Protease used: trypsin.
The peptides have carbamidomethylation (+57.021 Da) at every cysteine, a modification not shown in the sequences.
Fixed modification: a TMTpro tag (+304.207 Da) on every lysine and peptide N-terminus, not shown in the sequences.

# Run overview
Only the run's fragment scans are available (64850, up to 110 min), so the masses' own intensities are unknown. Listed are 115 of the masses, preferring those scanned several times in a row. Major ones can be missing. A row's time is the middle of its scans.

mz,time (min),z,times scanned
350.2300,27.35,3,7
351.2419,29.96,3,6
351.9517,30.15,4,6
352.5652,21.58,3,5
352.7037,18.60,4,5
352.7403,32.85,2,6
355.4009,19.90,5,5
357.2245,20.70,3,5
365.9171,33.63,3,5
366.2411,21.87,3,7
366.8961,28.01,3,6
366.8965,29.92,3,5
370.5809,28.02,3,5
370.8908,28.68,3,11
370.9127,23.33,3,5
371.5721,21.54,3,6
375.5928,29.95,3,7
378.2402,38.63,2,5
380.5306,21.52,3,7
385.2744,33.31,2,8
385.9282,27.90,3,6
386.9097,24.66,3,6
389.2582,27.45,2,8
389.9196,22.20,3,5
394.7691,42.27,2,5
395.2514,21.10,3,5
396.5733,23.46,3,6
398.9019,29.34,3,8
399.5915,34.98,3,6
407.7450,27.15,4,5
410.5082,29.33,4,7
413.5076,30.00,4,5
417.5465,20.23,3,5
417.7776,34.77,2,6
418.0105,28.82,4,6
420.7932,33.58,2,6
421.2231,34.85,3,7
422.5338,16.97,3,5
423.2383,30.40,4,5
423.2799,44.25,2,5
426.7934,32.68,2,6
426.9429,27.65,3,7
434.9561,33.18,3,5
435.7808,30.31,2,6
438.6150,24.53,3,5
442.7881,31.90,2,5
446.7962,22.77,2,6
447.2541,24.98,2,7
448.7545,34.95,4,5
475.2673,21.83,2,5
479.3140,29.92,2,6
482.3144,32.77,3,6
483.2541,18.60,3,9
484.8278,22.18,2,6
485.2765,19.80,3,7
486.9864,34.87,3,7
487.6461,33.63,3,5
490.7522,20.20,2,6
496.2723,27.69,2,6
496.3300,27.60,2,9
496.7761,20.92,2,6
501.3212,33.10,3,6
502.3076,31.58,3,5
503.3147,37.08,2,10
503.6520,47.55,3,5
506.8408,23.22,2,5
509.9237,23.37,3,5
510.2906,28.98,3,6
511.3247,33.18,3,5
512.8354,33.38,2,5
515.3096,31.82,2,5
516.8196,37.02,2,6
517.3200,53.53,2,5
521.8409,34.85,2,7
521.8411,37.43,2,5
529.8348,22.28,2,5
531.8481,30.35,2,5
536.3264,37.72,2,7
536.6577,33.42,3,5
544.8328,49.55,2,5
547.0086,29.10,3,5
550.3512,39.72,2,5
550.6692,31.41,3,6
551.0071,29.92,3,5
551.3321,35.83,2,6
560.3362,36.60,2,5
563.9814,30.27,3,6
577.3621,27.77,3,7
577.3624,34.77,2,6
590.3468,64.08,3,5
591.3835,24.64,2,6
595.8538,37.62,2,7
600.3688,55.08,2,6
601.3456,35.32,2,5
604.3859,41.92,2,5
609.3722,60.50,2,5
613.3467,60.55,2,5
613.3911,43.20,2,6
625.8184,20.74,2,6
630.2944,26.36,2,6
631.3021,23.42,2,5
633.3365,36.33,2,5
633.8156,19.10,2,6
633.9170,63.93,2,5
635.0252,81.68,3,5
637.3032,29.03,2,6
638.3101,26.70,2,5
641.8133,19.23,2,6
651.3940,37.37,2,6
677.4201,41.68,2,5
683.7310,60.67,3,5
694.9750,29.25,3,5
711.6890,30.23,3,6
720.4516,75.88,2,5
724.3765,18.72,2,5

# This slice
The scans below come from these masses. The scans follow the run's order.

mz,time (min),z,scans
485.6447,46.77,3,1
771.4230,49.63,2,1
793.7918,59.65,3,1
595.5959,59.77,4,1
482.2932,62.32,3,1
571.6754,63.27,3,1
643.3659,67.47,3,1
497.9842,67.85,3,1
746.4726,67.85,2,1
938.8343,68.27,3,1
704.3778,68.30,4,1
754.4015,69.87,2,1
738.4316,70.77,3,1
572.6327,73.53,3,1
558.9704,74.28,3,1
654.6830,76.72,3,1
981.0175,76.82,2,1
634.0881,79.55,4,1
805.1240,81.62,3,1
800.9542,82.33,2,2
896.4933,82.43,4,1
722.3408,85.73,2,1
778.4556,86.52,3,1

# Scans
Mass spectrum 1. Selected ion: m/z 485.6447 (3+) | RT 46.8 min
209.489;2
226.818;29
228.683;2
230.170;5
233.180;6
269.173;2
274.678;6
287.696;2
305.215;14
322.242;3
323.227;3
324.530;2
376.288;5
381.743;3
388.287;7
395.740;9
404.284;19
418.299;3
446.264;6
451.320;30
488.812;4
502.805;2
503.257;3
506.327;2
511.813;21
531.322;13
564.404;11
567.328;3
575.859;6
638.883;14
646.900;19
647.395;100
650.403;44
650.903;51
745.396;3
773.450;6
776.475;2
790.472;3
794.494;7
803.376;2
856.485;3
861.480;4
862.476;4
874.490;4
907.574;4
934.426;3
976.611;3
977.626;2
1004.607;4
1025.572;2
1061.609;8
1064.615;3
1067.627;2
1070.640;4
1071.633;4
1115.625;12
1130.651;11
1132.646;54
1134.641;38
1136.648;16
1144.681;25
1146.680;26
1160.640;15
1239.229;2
Sequence: SRIETLK
Estimated confidence: 90%
Also possible: none
Fragment ions: 274.678 b2++, 305.215 cleaved tag, 395.740 b4++, 446.264 b5++, 451.320 y1+, 502.805 b6++, 531.322 b2-NH3+, 564.404 y2+, 773.450 b4-NH3+, 776.475 y4-H2O+, 790.472 b4+, 794.494 y4+, 874.490 b5-NH3+, 907.574 y5+, 976.611 a6+, 1004.607 b6+

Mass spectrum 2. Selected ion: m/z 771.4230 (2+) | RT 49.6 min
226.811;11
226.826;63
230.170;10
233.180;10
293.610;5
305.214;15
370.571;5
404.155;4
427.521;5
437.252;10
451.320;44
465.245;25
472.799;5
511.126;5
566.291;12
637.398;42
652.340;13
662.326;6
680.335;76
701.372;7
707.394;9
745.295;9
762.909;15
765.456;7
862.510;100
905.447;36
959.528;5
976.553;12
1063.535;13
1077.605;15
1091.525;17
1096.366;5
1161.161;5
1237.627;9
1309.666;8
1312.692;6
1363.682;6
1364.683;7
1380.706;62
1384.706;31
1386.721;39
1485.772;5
Sequence: CTNPQWK
Estimated confidence: 99%
Also possible: none
Fragment ions: 305.214 cleaved tag, 437.252 a1+, 451.320 y1+, 465.245 b1+, 566.291 b2+, 637.398 y2+, 652.340 a3+, 662.326 b3-H2O+, 680.335 b3+, 762.909 parent-NH3++, 765.456 y3+, 862.510 y4+, 905.447 b5+, 959.528 y5-NH3+, 976.553 y5+, 1063.535 a6+, 1077.605 y6+, 1091.525 b6+

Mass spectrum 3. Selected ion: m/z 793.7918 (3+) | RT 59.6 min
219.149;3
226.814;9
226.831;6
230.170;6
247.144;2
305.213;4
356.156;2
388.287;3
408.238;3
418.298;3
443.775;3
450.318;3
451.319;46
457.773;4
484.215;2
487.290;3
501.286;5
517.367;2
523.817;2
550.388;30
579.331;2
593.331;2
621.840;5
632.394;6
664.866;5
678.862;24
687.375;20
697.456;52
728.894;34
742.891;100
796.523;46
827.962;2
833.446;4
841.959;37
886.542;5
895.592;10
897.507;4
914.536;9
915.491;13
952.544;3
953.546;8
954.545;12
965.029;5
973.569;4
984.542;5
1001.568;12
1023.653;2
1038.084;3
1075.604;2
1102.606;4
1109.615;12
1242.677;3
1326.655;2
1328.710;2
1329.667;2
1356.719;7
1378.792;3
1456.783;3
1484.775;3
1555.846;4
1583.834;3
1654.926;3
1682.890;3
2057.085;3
Sequence: GREPAVSPSGNQVVFVK
Estimated confidence: 99%
Also possible: none
Fragment ions: 219.149 int. VF-CO, 247.144 int. VF, 305.213 cleaved tag, 356.156 int. PSGN, 408.238 b5++, 451.319 y1+, 457.773 b6++, 484.215 int. PSGNQ, 501.286 b7++, 550.388 y2+, 593.331 b9++, 621.840 b10++, 678.862 b11++, 697.456 y3+, 742.891 b12++, 796.523 y4+, 833.446 b14-NH3++, 841.959 b14++, 886.542 a6+, 895.592 y5+, 897.507 b6-NH3+, 914.536 b6+, 915.491 b15++, 965.029 b16++, 973.569 a7+, 984.542 b7-NH3+, 1001.568 b7+, 1023.653 y6+, 1242.677 b10+, 1356.719 b11+, 1378.792 y10+, 1456.783 a12+, 1484.775 b12+, 1555.846 a13+, 1583.834 b13+

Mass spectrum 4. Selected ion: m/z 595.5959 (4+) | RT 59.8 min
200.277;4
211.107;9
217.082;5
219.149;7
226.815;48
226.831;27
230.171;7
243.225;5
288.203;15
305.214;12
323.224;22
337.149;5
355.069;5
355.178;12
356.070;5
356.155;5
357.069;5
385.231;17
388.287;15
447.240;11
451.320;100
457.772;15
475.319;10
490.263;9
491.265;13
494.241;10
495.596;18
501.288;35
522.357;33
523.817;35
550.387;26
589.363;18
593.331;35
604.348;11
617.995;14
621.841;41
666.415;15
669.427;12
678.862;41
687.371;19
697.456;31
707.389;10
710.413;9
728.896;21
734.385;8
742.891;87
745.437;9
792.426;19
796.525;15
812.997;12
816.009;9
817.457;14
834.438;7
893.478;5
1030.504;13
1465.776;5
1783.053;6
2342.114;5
The same neutral mass as scan 3, in a different charge state and at about the same time. Shared peaks include scan 3's b9++, b10++, b11++, b12++, y1+, y2+, y3+ and y4+.
Sequence: GREPAVSPSGNQVVFVK
Estimated confidence: 99%
Also possible: none
Fragment ions: 305.214 cleaved tag, 356.155 int. PSGN, 451.320 y1+, 457.772 b6++, 501.288 b7++, 550.387 y2+, 593.331 b9++, 621.841 b10++, 678.862 b11++, 697.456 y3+, 734.385 b12-NH3++, 742.891 b12++, 792.426 b13++, 796.525 y4+

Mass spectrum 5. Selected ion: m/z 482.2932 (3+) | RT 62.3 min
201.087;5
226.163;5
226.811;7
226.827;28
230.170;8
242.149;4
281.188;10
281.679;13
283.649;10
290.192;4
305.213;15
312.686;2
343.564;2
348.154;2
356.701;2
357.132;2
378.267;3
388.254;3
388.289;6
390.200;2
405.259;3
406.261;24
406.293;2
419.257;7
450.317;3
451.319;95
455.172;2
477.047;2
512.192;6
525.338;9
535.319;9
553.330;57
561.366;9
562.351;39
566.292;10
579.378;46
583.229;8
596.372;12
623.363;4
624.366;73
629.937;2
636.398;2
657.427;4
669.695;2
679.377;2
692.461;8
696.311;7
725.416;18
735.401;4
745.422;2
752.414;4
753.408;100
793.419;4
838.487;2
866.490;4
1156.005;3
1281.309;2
Sequence: TFAELQK
Estimated confidence: 99%
Also possible: none
Fragment ions: 201.087 int. AE, 226.163 y1++, 242.149 int. LQ, 281.679 y2-NH3++, 290.192 y2++, 305.213 cleaved tag, 348.154 int. FAE, 378.267 a1+, 406.261 b1+, 451.319 y1+, 525.338 a2+, 535.319 b2-H2O+, 553.330 b2+, 561.366 y2-H2O+, 562.351 y2-NH3+, 579.378 y2+, 596.372 a3+, 624.366 b3+, 692.461 y3+, 725.416 a4+, 735.401 b4-H2O+, 753.408 b4+, 866.490 b5+

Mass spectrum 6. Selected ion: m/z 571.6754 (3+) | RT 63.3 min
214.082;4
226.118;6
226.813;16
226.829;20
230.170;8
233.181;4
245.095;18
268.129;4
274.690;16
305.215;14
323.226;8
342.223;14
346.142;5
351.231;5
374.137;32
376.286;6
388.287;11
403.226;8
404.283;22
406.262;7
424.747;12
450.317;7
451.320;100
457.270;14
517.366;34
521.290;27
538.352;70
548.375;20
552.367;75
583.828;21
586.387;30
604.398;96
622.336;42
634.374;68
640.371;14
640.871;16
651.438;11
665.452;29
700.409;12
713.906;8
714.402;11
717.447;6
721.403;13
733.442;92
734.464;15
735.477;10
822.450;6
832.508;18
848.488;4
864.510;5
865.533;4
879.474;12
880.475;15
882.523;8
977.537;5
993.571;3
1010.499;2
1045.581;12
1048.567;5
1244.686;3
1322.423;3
Sequence: VISPM[Oxidation]EAITK
Estimated confidence: 99%
Also possible: none
Fragment ions: 305.215 cleaved tag, 374.137 int. PM[Oxidation]E, 376.286 a1+, 404.283 b1+, 451.320 y1+, 517.366 b2+, 552.367 y2+, 586.387 b3-H2O+, 604.398 b3+, 665.452 y3+, 848.488 b5+, 865.533 y5+, 977.537 b6+, 1048.567 b7+, 1244.686 b9-H2O+

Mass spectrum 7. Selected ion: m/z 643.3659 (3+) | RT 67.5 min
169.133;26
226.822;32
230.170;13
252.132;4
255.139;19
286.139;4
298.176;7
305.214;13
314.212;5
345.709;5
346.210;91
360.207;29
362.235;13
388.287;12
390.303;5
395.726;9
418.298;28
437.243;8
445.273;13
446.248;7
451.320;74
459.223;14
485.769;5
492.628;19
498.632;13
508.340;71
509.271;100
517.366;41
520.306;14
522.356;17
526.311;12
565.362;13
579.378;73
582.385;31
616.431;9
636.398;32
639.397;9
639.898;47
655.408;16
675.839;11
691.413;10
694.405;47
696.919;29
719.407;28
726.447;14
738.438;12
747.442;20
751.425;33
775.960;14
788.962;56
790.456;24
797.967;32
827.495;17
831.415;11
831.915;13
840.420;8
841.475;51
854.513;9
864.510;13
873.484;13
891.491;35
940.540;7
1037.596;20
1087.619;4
Sequence: GM[Oxidation]PIATPVFDGAK
Estimated confidence: 99%
Also possible: none
Fragment ions: 298.176 int. TPV, 305.214 cleaved tag, 362.235 b1+, 445.273 b2-CH4SO+, 451.320 y1+, 459.223 int. PVFD, 509.271 b2+, 522.356 y2+, 579.378 y3+, 655.408 b4-CH4SO+, 691.413 a4+, 694.405 y4+, 719.407 b4+, 726.447 b5-CH4SO+, 827.495 b6-CH4SO+, 841.475 y5+, 873.484 b6-H2O+, 891.491 b6+, 940.540 y6+, 1037.596 y7+, 1087.619 b8+
Another precursor seems to contribute: IVVDKDNTTIIDGAGK (4+), giving 508.340 y2+, 517.366 b2+, 616.431 b3+, 636.398 y4+, 751.425 y5+, 864.510 y6+

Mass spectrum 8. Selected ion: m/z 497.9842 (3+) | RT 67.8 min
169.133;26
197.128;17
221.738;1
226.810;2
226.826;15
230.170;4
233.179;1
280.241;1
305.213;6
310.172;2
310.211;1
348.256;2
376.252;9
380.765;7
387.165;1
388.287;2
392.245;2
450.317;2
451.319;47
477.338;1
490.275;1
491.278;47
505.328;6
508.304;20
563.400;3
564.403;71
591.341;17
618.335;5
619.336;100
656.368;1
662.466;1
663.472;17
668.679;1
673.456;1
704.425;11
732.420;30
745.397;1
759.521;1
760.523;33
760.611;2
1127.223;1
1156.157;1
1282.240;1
Sequence: ADQIPVLK
Estimated confidence: 99%
Also possible: none
Fragment ions: 169.133 int. PV-CO, 197.128 int. PV, 305.213 cleaved tag, 310.211 int. IPV, 348.256 a1+, 376.252 b1+, 380.765 y4++, 451.319 y1+, 491.278 b2+, 564.403 y2+, 591.341 a3+, 619.336 b3+, 663.472 y3+, 704.425 a4+, 732.420 b4+, 760.523 y4+

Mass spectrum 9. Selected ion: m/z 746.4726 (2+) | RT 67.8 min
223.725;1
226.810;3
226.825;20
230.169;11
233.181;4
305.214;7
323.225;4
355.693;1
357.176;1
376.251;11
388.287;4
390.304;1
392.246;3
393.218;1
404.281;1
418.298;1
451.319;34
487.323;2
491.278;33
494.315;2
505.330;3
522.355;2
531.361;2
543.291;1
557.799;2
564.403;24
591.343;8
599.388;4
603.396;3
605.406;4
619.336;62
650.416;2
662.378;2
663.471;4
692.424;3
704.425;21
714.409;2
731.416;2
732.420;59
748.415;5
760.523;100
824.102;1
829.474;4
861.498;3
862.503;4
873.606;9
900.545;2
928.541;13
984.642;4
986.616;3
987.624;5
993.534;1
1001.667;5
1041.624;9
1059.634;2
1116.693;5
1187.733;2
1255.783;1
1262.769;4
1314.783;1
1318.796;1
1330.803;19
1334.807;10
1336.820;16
Same neutral mass as scan 8, in a different charge state and at about the same time. Shared peaks include that scan's b1+, b2+, b3+, b4+, y1+, y2+, y3+ and y4+.
Sequence: ADQIPVLK
Estimated confidence: 99%
Also possible: none
Fragment ions: 305.214 cleaved tag, 357.176 int. DQI, 376.251 b1+, 451.319 y1+, 491.278 b2+, 564.403 y2+, 591.343 a3+, 619.336 b3+, 663.471 y3+, 704.425 a4+, 714.409 b4-H2O+, 732.420 b4+, 760.523 y4+, 829.474 b5+, 873.606 y5+, 900.545 a6+, 928.541 b6+, 984.642 y6-NH3+, 1001.667 y6+, 1041.624 b7+, 1116.693 y7+

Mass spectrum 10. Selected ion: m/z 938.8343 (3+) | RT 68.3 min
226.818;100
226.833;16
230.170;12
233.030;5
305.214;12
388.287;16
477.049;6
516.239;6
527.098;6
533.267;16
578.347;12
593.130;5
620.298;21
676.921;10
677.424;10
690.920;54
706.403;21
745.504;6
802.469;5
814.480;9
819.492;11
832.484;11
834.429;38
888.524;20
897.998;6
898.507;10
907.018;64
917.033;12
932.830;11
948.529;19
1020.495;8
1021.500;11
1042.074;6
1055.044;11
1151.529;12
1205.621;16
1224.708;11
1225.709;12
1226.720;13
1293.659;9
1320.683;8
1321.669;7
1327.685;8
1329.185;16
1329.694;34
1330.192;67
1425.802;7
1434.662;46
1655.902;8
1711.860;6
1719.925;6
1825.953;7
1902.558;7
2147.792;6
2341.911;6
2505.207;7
Sequence: TTAQIEKPWMADTISPSSSR
Estimated confidence: 99%
Also possible: none
Fragment ions: 305.214 cleaved tag, 516.239 y5-NH3+, 533.267 y5+, 578.347 b3+, 620.298 y6+, 690.920 b7++, 706.403 b4+, 802.469 b5-NH3+, 819.492 b5+, 832.484 b9++, 834.429 y8+, 897.998 b10++, 898.507 b10++ M+1, 932.830 parent-H2O+++, 948.529 b6+, 1020.495 y10+, 1055.044 y16++, 1151.529 y11+, 1320.683 b19++, 1434.662 y13+

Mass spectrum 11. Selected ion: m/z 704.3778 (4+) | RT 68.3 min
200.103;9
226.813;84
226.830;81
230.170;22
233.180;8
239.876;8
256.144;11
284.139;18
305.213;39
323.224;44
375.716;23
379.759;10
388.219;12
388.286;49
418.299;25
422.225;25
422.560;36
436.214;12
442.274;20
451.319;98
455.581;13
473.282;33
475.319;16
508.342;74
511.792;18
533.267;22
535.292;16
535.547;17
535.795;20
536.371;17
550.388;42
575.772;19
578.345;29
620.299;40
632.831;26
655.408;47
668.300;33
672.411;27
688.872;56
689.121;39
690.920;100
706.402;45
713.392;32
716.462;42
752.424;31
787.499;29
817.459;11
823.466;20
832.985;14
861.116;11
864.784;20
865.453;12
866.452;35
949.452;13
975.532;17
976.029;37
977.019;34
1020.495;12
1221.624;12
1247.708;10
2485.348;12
The same neutral mass as scan 10, in a different charge state and at about the same time. Shared peaks include that scan's b3+, b4+, b7++, y5+, y6+ and y10+.
Sequence: TTAQIEKPWMADTISPSSSR
Estimated confidence: 90%
Also possible: none
Fragment ions: 305.213 cleaved tag, 436.214 y4+, 533.267 y5+, 578.345 b3+, 620.299 y6+, 690.920 b7++, 706.402 b4+, 949.452 y9+, 1020.495 y10+

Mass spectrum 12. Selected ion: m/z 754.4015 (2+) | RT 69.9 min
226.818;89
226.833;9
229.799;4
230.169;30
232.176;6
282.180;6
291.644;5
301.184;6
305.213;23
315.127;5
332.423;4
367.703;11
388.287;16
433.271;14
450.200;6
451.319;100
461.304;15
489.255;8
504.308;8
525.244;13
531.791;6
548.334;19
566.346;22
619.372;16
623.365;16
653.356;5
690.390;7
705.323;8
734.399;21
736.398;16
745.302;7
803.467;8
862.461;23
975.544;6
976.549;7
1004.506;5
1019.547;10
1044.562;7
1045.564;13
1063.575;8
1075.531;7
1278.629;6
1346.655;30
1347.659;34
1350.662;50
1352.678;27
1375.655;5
Sequence: QAWISEWQR
Estimated confidence: 90%
Also possible: none
Fragment ions: 305.213 cleaved tag, 433.271 b1+, 489.255 y3+, 504.308 b2+, 690.390 b3+, 705.323 y5+, 803.467 b4+, 1004.506 y7+, 1019.547 b6+, 1075.531 y8+

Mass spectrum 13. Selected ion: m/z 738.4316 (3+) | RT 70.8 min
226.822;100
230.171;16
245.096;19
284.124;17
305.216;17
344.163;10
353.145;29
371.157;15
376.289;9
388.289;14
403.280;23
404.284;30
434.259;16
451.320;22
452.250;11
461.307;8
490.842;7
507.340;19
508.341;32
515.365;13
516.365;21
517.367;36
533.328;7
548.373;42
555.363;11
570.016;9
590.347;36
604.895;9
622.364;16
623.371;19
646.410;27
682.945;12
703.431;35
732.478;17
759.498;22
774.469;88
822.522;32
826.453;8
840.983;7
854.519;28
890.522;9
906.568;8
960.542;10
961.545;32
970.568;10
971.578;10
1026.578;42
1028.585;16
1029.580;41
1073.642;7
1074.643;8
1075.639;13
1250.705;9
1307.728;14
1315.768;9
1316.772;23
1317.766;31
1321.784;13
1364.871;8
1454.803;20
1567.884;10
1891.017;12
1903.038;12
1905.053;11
Sequence: EVLIFGGQEVETKR
Estimated confidence: 90%
Also possible: none
Fragment ions: 305.216 cleaved tag, 434.259 b1+, 533.328 b2+, 646.410 b3+, 759.498 b4+, 840.983 y12++, 890.522 y13++, 906.568 b5+, 1250.705 y8+, 1307.728 y9+, 1454.803 y10+, 1567.884 y11+

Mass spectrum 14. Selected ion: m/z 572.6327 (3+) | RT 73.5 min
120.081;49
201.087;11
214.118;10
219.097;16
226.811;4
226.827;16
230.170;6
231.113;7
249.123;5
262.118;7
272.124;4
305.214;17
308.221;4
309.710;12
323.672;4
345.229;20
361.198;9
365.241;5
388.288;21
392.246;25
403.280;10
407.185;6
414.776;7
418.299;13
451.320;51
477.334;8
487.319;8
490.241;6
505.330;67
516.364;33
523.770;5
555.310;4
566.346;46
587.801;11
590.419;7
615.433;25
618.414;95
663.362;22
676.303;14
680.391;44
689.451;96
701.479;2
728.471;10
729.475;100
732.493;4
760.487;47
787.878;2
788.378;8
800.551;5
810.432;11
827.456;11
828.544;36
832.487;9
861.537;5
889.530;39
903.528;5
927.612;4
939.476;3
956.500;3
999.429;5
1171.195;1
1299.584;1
Sequence: LWIDAHADEWR
Estimated confidence: 90%
Also possible: none
Fragment ions: 305.214 cleaved tag, 361.198 y2+, 407.185 y6++, 418.299 b1+, 490.241 y3+, 676.303 y5+, 832.487 b4+, 903.528 b5+, 999.429 y8+

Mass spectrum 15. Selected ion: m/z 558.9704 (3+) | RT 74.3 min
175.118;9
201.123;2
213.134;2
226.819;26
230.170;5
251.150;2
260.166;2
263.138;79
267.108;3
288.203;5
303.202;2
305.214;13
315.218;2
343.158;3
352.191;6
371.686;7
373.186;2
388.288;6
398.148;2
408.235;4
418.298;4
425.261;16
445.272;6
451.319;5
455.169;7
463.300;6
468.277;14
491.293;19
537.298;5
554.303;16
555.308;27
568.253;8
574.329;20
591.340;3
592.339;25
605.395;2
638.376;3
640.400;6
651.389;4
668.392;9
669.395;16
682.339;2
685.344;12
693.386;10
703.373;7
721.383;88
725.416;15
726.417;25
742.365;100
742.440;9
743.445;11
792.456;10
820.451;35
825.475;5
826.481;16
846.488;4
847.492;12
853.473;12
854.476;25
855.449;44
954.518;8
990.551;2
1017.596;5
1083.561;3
Sequence: WTEVIGMEHIR
Estimated confidence: 99%
Also possible: none
Fragment ions: 175.118 y1+, 213.134 y3++, 251.150 int. HI, 267.108 int. EH, 288.203 y2+, 305.214 cleaved tag, 371.686 y6++, 398.148 int. MEH, 408.235 y3-NH3+, 425.261 y3+, 455.169 int. GMEH, 463.300 a1+, 491.293 b1+, 554.303 y4+, 574.329 b2-H2O+, 592.339 b2+, 685.344 y5+, 693.386 a3+, 703.373 b3-H2O+, 721.383 b3+, 742.365 y6+, 792.456 a4+, 820.451 b4+, 855.449 y7+, 954.518 y8+, 990.551 b6+, 1083.561 y9+

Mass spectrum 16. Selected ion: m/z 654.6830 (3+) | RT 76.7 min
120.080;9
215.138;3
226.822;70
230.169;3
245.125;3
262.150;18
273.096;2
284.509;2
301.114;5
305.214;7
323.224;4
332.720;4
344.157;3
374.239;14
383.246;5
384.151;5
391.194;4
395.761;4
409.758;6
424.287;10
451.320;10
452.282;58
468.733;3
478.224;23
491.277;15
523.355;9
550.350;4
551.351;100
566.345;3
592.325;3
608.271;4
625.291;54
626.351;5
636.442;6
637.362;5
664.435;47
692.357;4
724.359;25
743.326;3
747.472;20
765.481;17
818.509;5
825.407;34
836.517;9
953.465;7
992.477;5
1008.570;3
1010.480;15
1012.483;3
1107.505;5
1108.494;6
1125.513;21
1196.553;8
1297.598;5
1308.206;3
Sequence: FVITAN[Deamidated]GQTVFSESR picked at isotope +1
Estimated confidence: 90%
Also possible: none
Fragment ions: 120.080 Imm-F, 215.138 int. IT, 245.125 y2-NH3+, 262.150 y2+, 301.114 int. N[Deamidated]GQ, 305.214 cleaved tag, 391.194 y3+, 424.287 a1+, 452.282 b1+, 478.224 y4+, 523.355 a2+, 551.351 b2+, 608.271 y5-NH3+, 625.291 y5+, 636.442 a3+, 664.435 b3+, 724.359 y6+, 747.472 b4-H2O+, 765.481 b4+, 818.509 b5-H2O+, 825.407 y7+, 836.517 b5+, 953.465 y8+, 992.477 y9-H2O+, 1008.570 b7+, 1010.480 y9+, 1107.505 y10-H2O+, 1108.494 y10-NH3+, 1125.513 y10+, 1196.553 y11+, 1297.598 y12+

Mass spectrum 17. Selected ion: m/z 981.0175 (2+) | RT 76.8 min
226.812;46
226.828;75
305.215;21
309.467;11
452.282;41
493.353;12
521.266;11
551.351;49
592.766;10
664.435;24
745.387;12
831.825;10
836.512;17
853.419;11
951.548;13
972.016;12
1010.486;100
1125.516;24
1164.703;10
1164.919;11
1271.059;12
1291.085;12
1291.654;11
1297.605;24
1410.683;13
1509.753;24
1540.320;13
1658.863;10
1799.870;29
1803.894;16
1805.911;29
Sequence: FVITAN[Deamidated]GQTVFSESR
Estimated confidence: 90%
Also possible: none
Fragment ions: 305.215 cleaved tag, 452.282 b1+, 551.351 b2+, 664.435 b3+, 836.512 b5+, 951.548 b6+, 972.016 parent-H2O++, 1010.486 y9+, 1125.516 y10+, 1297.605 y12+, 1410.683 y13+, 1509.753 y14+

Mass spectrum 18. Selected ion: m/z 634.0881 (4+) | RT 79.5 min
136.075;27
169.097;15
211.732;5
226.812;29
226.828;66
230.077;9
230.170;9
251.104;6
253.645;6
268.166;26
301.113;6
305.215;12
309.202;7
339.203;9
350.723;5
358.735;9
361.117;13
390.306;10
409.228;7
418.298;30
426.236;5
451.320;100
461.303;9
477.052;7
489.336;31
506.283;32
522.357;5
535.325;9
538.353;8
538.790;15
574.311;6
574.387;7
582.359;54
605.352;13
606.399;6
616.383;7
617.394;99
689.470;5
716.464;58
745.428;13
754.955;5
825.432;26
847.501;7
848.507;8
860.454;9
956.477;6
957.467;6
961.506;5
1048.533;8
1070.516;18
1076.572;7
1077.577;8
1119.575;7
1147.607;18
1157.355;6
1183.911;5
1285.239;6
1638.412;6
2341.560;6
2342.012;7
Sequence: IAQVMNDAPAVASTDYMK
Estimated confidence: 99%
Also possible: none
Fragment ions: 136.075 Imm-Y, 169.097 int. AP, 230.077 int. ND, 268.166 int. PAV, 301.113 int. NDA, 305.215 cleaved tag, 339.203 int. APAV, 361.117 int. MND, 390.306 a1+, 418.298 b1+, 426.236 int. PAVAS, 451.320 y1+, 489.336 b2+, 582.359 y2+, 617.394 b3+, 716.464 b4+, 745.428 y3+, 847.501 b5+, 860.454 y4+, 961.506 y5+, 1048.533 y6+, 1076.572 b7+, 1077.577 b7+ M+1, 1119.575 y7+, 1147.607 b8+

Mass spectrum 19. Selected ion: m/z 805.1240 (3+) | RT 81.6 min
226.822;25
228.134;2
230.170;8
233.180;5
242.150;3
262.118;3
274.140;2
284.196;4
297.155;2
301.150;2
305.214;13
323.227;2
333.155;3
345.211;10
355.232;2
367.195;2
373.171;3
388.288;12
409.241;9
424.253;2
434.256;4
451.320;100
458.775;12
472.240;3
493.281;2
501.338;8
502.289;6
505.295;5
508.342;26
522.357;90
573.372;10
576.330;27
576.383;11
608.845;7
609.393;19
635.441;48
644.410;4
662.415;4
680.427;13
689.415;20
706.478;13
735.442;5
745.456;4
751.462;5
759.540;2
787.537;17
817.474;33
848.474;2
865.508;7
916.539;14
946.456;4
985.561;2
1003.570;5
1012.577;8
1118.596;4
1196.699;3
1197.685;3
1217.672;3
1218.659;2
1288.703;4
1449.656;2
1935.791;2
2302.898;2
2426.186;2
Sequence: EAAIQVSN[Deamidated]VAIFNAATGK
Estimated confidence: 99%
Also possible: none
Fragment ions: 228.134 int. QV, 242.150 int. IQ, 262.118 int. FN, 284.196 int. VAI, 301.150 int. AATG, 305.214 cleaved tag, 333.155 int. FNA, 373.171 int. SN[Deamidated]VA, 424.253 y6-H2O++, 434.256 b1+, 451.320 y1+, 505.295 b2+, 508.342 y2+, 576.330 b3+, 609.393 y3+, 662.415 y4-H2O+, 680.427 y4+, 689.415 b4+, 751.462 y5+, 817.474 b5+, 848.474 y6-NH3+, 865.508 y6+, 916.539 b6+, 985.561 b7-H2O+, 1003.570 b7+, 1012.577 y7+, 1118.596 b8+, 1196.699 y9+, 1217.672 b9+, 1288.703 b10+

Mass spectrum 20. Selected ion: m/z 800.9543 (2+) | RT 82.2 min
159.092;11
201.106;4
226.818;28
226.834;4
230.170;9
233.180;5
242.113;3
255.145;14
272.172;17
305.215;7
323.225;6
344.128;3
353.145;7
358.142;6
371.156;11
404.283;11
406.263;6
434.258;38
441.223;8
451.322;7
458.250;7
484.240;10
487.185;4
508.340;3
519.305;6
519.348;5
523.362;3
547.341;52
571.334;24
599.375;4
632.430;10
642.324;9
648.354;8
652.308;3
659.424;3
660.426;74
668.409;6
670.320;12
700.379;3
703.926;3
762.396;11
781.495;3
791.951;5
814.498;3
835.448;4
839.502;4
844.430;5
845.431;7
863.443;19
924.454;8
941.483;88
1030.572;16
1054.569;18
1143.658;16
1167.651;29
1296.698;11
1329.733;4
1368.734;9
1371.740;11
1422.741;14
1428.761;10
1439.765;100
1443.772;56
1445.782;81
Sequence: ELIPGSELWPR
Estimated confidence: 99%
Also possible: none
Fragment ions: 159.092 Imm-W, 242.113 int. PGS, 255.145 y2-NH3+, 272.172 y2+, 305.215 cleaved tag, 371.156 int. PGSE, 406.263 a1+, 434.258 b1+, 441.223 y3-NH3+, 458.250 y3+, 484.240 int. PGSEL, 519.348 a2+, 547.341 b2+, 571.334 y4+, 632.430 a3+, 660.426 b3+, 670.320 int. PGSELW, 700.379 y5+, 791.951 parent-H2O++, 814.498 b5+, 844.430 y7+, 924.454 y8-NH3+, 941.483 y8+, 1030.572 b7+, 1054.569 y9+, 1143.658 b8+, 1167.651 y10+, 1329.733 b9+

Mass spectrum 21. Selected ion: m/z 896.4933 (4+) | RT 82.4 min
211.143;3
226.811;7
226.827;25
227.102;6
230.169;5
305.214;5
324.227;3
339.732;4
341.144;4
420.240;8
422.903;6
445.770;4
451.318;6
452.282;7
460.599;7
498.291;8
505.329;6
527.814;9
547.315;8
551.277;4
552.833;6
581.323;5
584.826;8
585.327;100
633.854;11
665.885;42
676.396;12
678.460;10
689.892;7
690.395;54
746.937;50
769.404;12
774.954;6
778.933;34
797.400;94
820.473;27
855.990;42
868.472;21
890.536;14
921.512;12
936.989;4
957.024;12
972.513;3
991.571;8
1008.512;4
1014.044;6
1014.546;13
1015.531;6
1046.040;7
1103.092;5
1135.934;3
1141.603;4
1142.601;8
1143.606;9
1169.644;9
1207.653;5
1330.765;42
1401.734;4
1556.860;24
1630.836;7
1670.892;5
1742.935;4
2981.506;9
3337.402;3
Sequence: DMAKDPIIFAMANPEPEITPDKAR
Estimated confidence: 99%
Also possible: none
Fragment ions: 211.143 int. PI, 226.827 y3+++, 227.102 int. PE, 305.214 cleaved tag, 324.227 int. PII, 339.732 y3++, 341.144 int. NPE, 420.240 b1+, 445.770 y5++, 527.814 b4++, 551.277 b2+, 552.833 y7++, 581.323 y13+++, 585.327 b5++, 633.854 b6++, 665.885 y9++, 678.460 y3+, 690.395 b7++, 746.937 b8++, 778.933 y11++, 820.473 b9++, 855.990 b10++, 890.536 y5+, 921.512 b11++, 936.989 y14++, 957.024 b12++, 972.513 y15++, 991.571 y6+, 1014.044 b13++, 1046.040 y16++, 1169.644 b5+, 1207.653 y19++, 1330.765 y9+, 1556.860 y11+, 1670.892 y12+

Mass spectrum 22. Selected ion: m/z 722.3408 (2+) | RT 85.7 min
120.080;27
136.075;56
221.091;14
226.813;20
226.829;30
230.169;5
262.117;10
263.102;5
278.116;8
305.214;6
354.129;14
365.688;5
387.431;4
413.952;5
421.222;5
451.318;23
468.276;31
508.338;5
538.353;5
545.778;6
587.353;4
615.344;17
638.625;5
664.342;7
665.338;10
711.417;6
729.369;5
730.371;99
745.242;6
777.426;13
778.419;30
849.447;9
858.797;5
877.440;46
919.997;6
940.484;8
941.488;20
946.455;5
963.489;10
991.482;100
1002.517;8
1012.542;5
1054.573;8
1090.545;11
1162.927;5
Sequence: YFDFNVYGD
Estimated confidence: 99%
Also possible: none
Fragment ions: 120.080 Imm-F, 136.075 Imm-Y, 221.091 int. YG, 262.117 int. FN, 263.102 int. FD, 305.214 cleaved tag, 354.129 y3+, 468.276 b1+, 587.353 a2+, 615.344 b2+, 730.371 b3+, 849.447 a4+, 877.440 b4+, 963.489 a5+, 991.482 b5+, 1090.545 b6+
Another precursor seems to contribute: GDSTIYLLMQ (2+), giving 278.116 y2+, 665.338 b4+, 778.419 b5+, 941.488 b6+, 1054.573 b7+

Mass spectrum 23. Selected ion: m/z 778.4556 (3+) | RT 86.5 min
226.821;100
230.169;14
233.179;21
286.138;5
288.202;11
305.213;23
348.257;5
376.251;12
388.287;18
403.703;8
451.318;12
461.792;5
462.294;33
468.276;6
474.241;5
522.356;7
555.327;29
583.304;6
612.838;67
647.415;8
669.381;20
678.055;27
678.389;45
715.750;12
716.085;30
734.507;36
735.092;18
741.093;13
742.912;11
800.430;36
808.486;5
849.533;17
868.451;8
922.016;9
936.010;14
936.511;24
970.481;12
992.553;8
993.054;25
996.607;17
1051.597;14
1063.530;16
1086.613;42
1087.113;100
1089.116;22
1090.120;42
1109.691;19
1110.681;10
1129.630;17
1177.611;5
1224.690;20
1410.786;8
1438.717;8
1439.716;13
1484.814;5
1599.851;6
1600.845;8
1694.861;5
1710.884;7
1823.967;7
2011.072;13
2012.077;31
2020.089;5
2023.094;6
Sequence: AKDADDLFDKLGI
Estimated confidence: 99%
Also possible: none
Fragment ions: 305.213 cleaved tag, 348.257 a1+, 376.251 b1+, 462.294 b3++, 555.327 b5++, 612.838 b6++, 669.381 b7++, 734.507 y4+, 742.912 b8++, 800.430 b9++, 808.486 int. LFDK, 849.533 y5+, 996.607 y6+, 1109.691 y7+, 1410.786 y10+, 1484.814 b8+, 1599.851 b9+, 1600.845 b9+ M+1

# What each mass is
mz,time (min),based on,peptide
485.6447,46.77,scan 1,SRIETLK
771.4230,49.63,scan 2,CTNPQWK
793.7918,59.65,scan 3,GREPAVSPSGNQVVFVK
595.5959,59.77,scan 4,GREPAVSPSGNQVVFVK
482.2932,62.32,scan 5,TFAELQK
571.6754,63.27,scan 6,VISPM[Oxidation]EAITK
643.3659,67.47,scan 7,GM[Oxidation]PIATPVFDGAK
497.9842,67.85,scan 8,ADQIPVLK
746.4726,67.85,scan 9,ADQIPVLK
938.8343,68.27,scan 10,TTAQIEKPWMADTISPSSSR
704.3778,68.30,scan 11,TTAQIEKPWMADTISPSSSR
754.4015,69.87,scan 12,QAWISEWQR
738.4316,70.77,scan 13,EVLIFGGQEVETKR
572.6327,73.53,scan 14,LWIDAHADEWR
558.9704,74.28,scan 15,WTEVIGMEHIR
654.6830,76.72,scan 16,FVITAN[Deamidated]GQTVFSESR picked at isotope +1
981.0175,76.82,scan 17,FVITAN[Deamidated]GQTVFSESR
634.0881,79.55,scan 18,IAQVMNDAPAVASTDYMK
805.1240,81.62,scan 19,EAAIQVSN[Deamidated]VAIFNAATGK
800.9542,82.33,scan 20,ELIPGSELWPR
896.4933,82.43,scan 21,DMAKDPIIFAMANPEPEITPDKAR
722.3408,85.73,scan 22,YFDFNVYGD
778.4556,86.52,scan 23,AKDADDLFDKLGI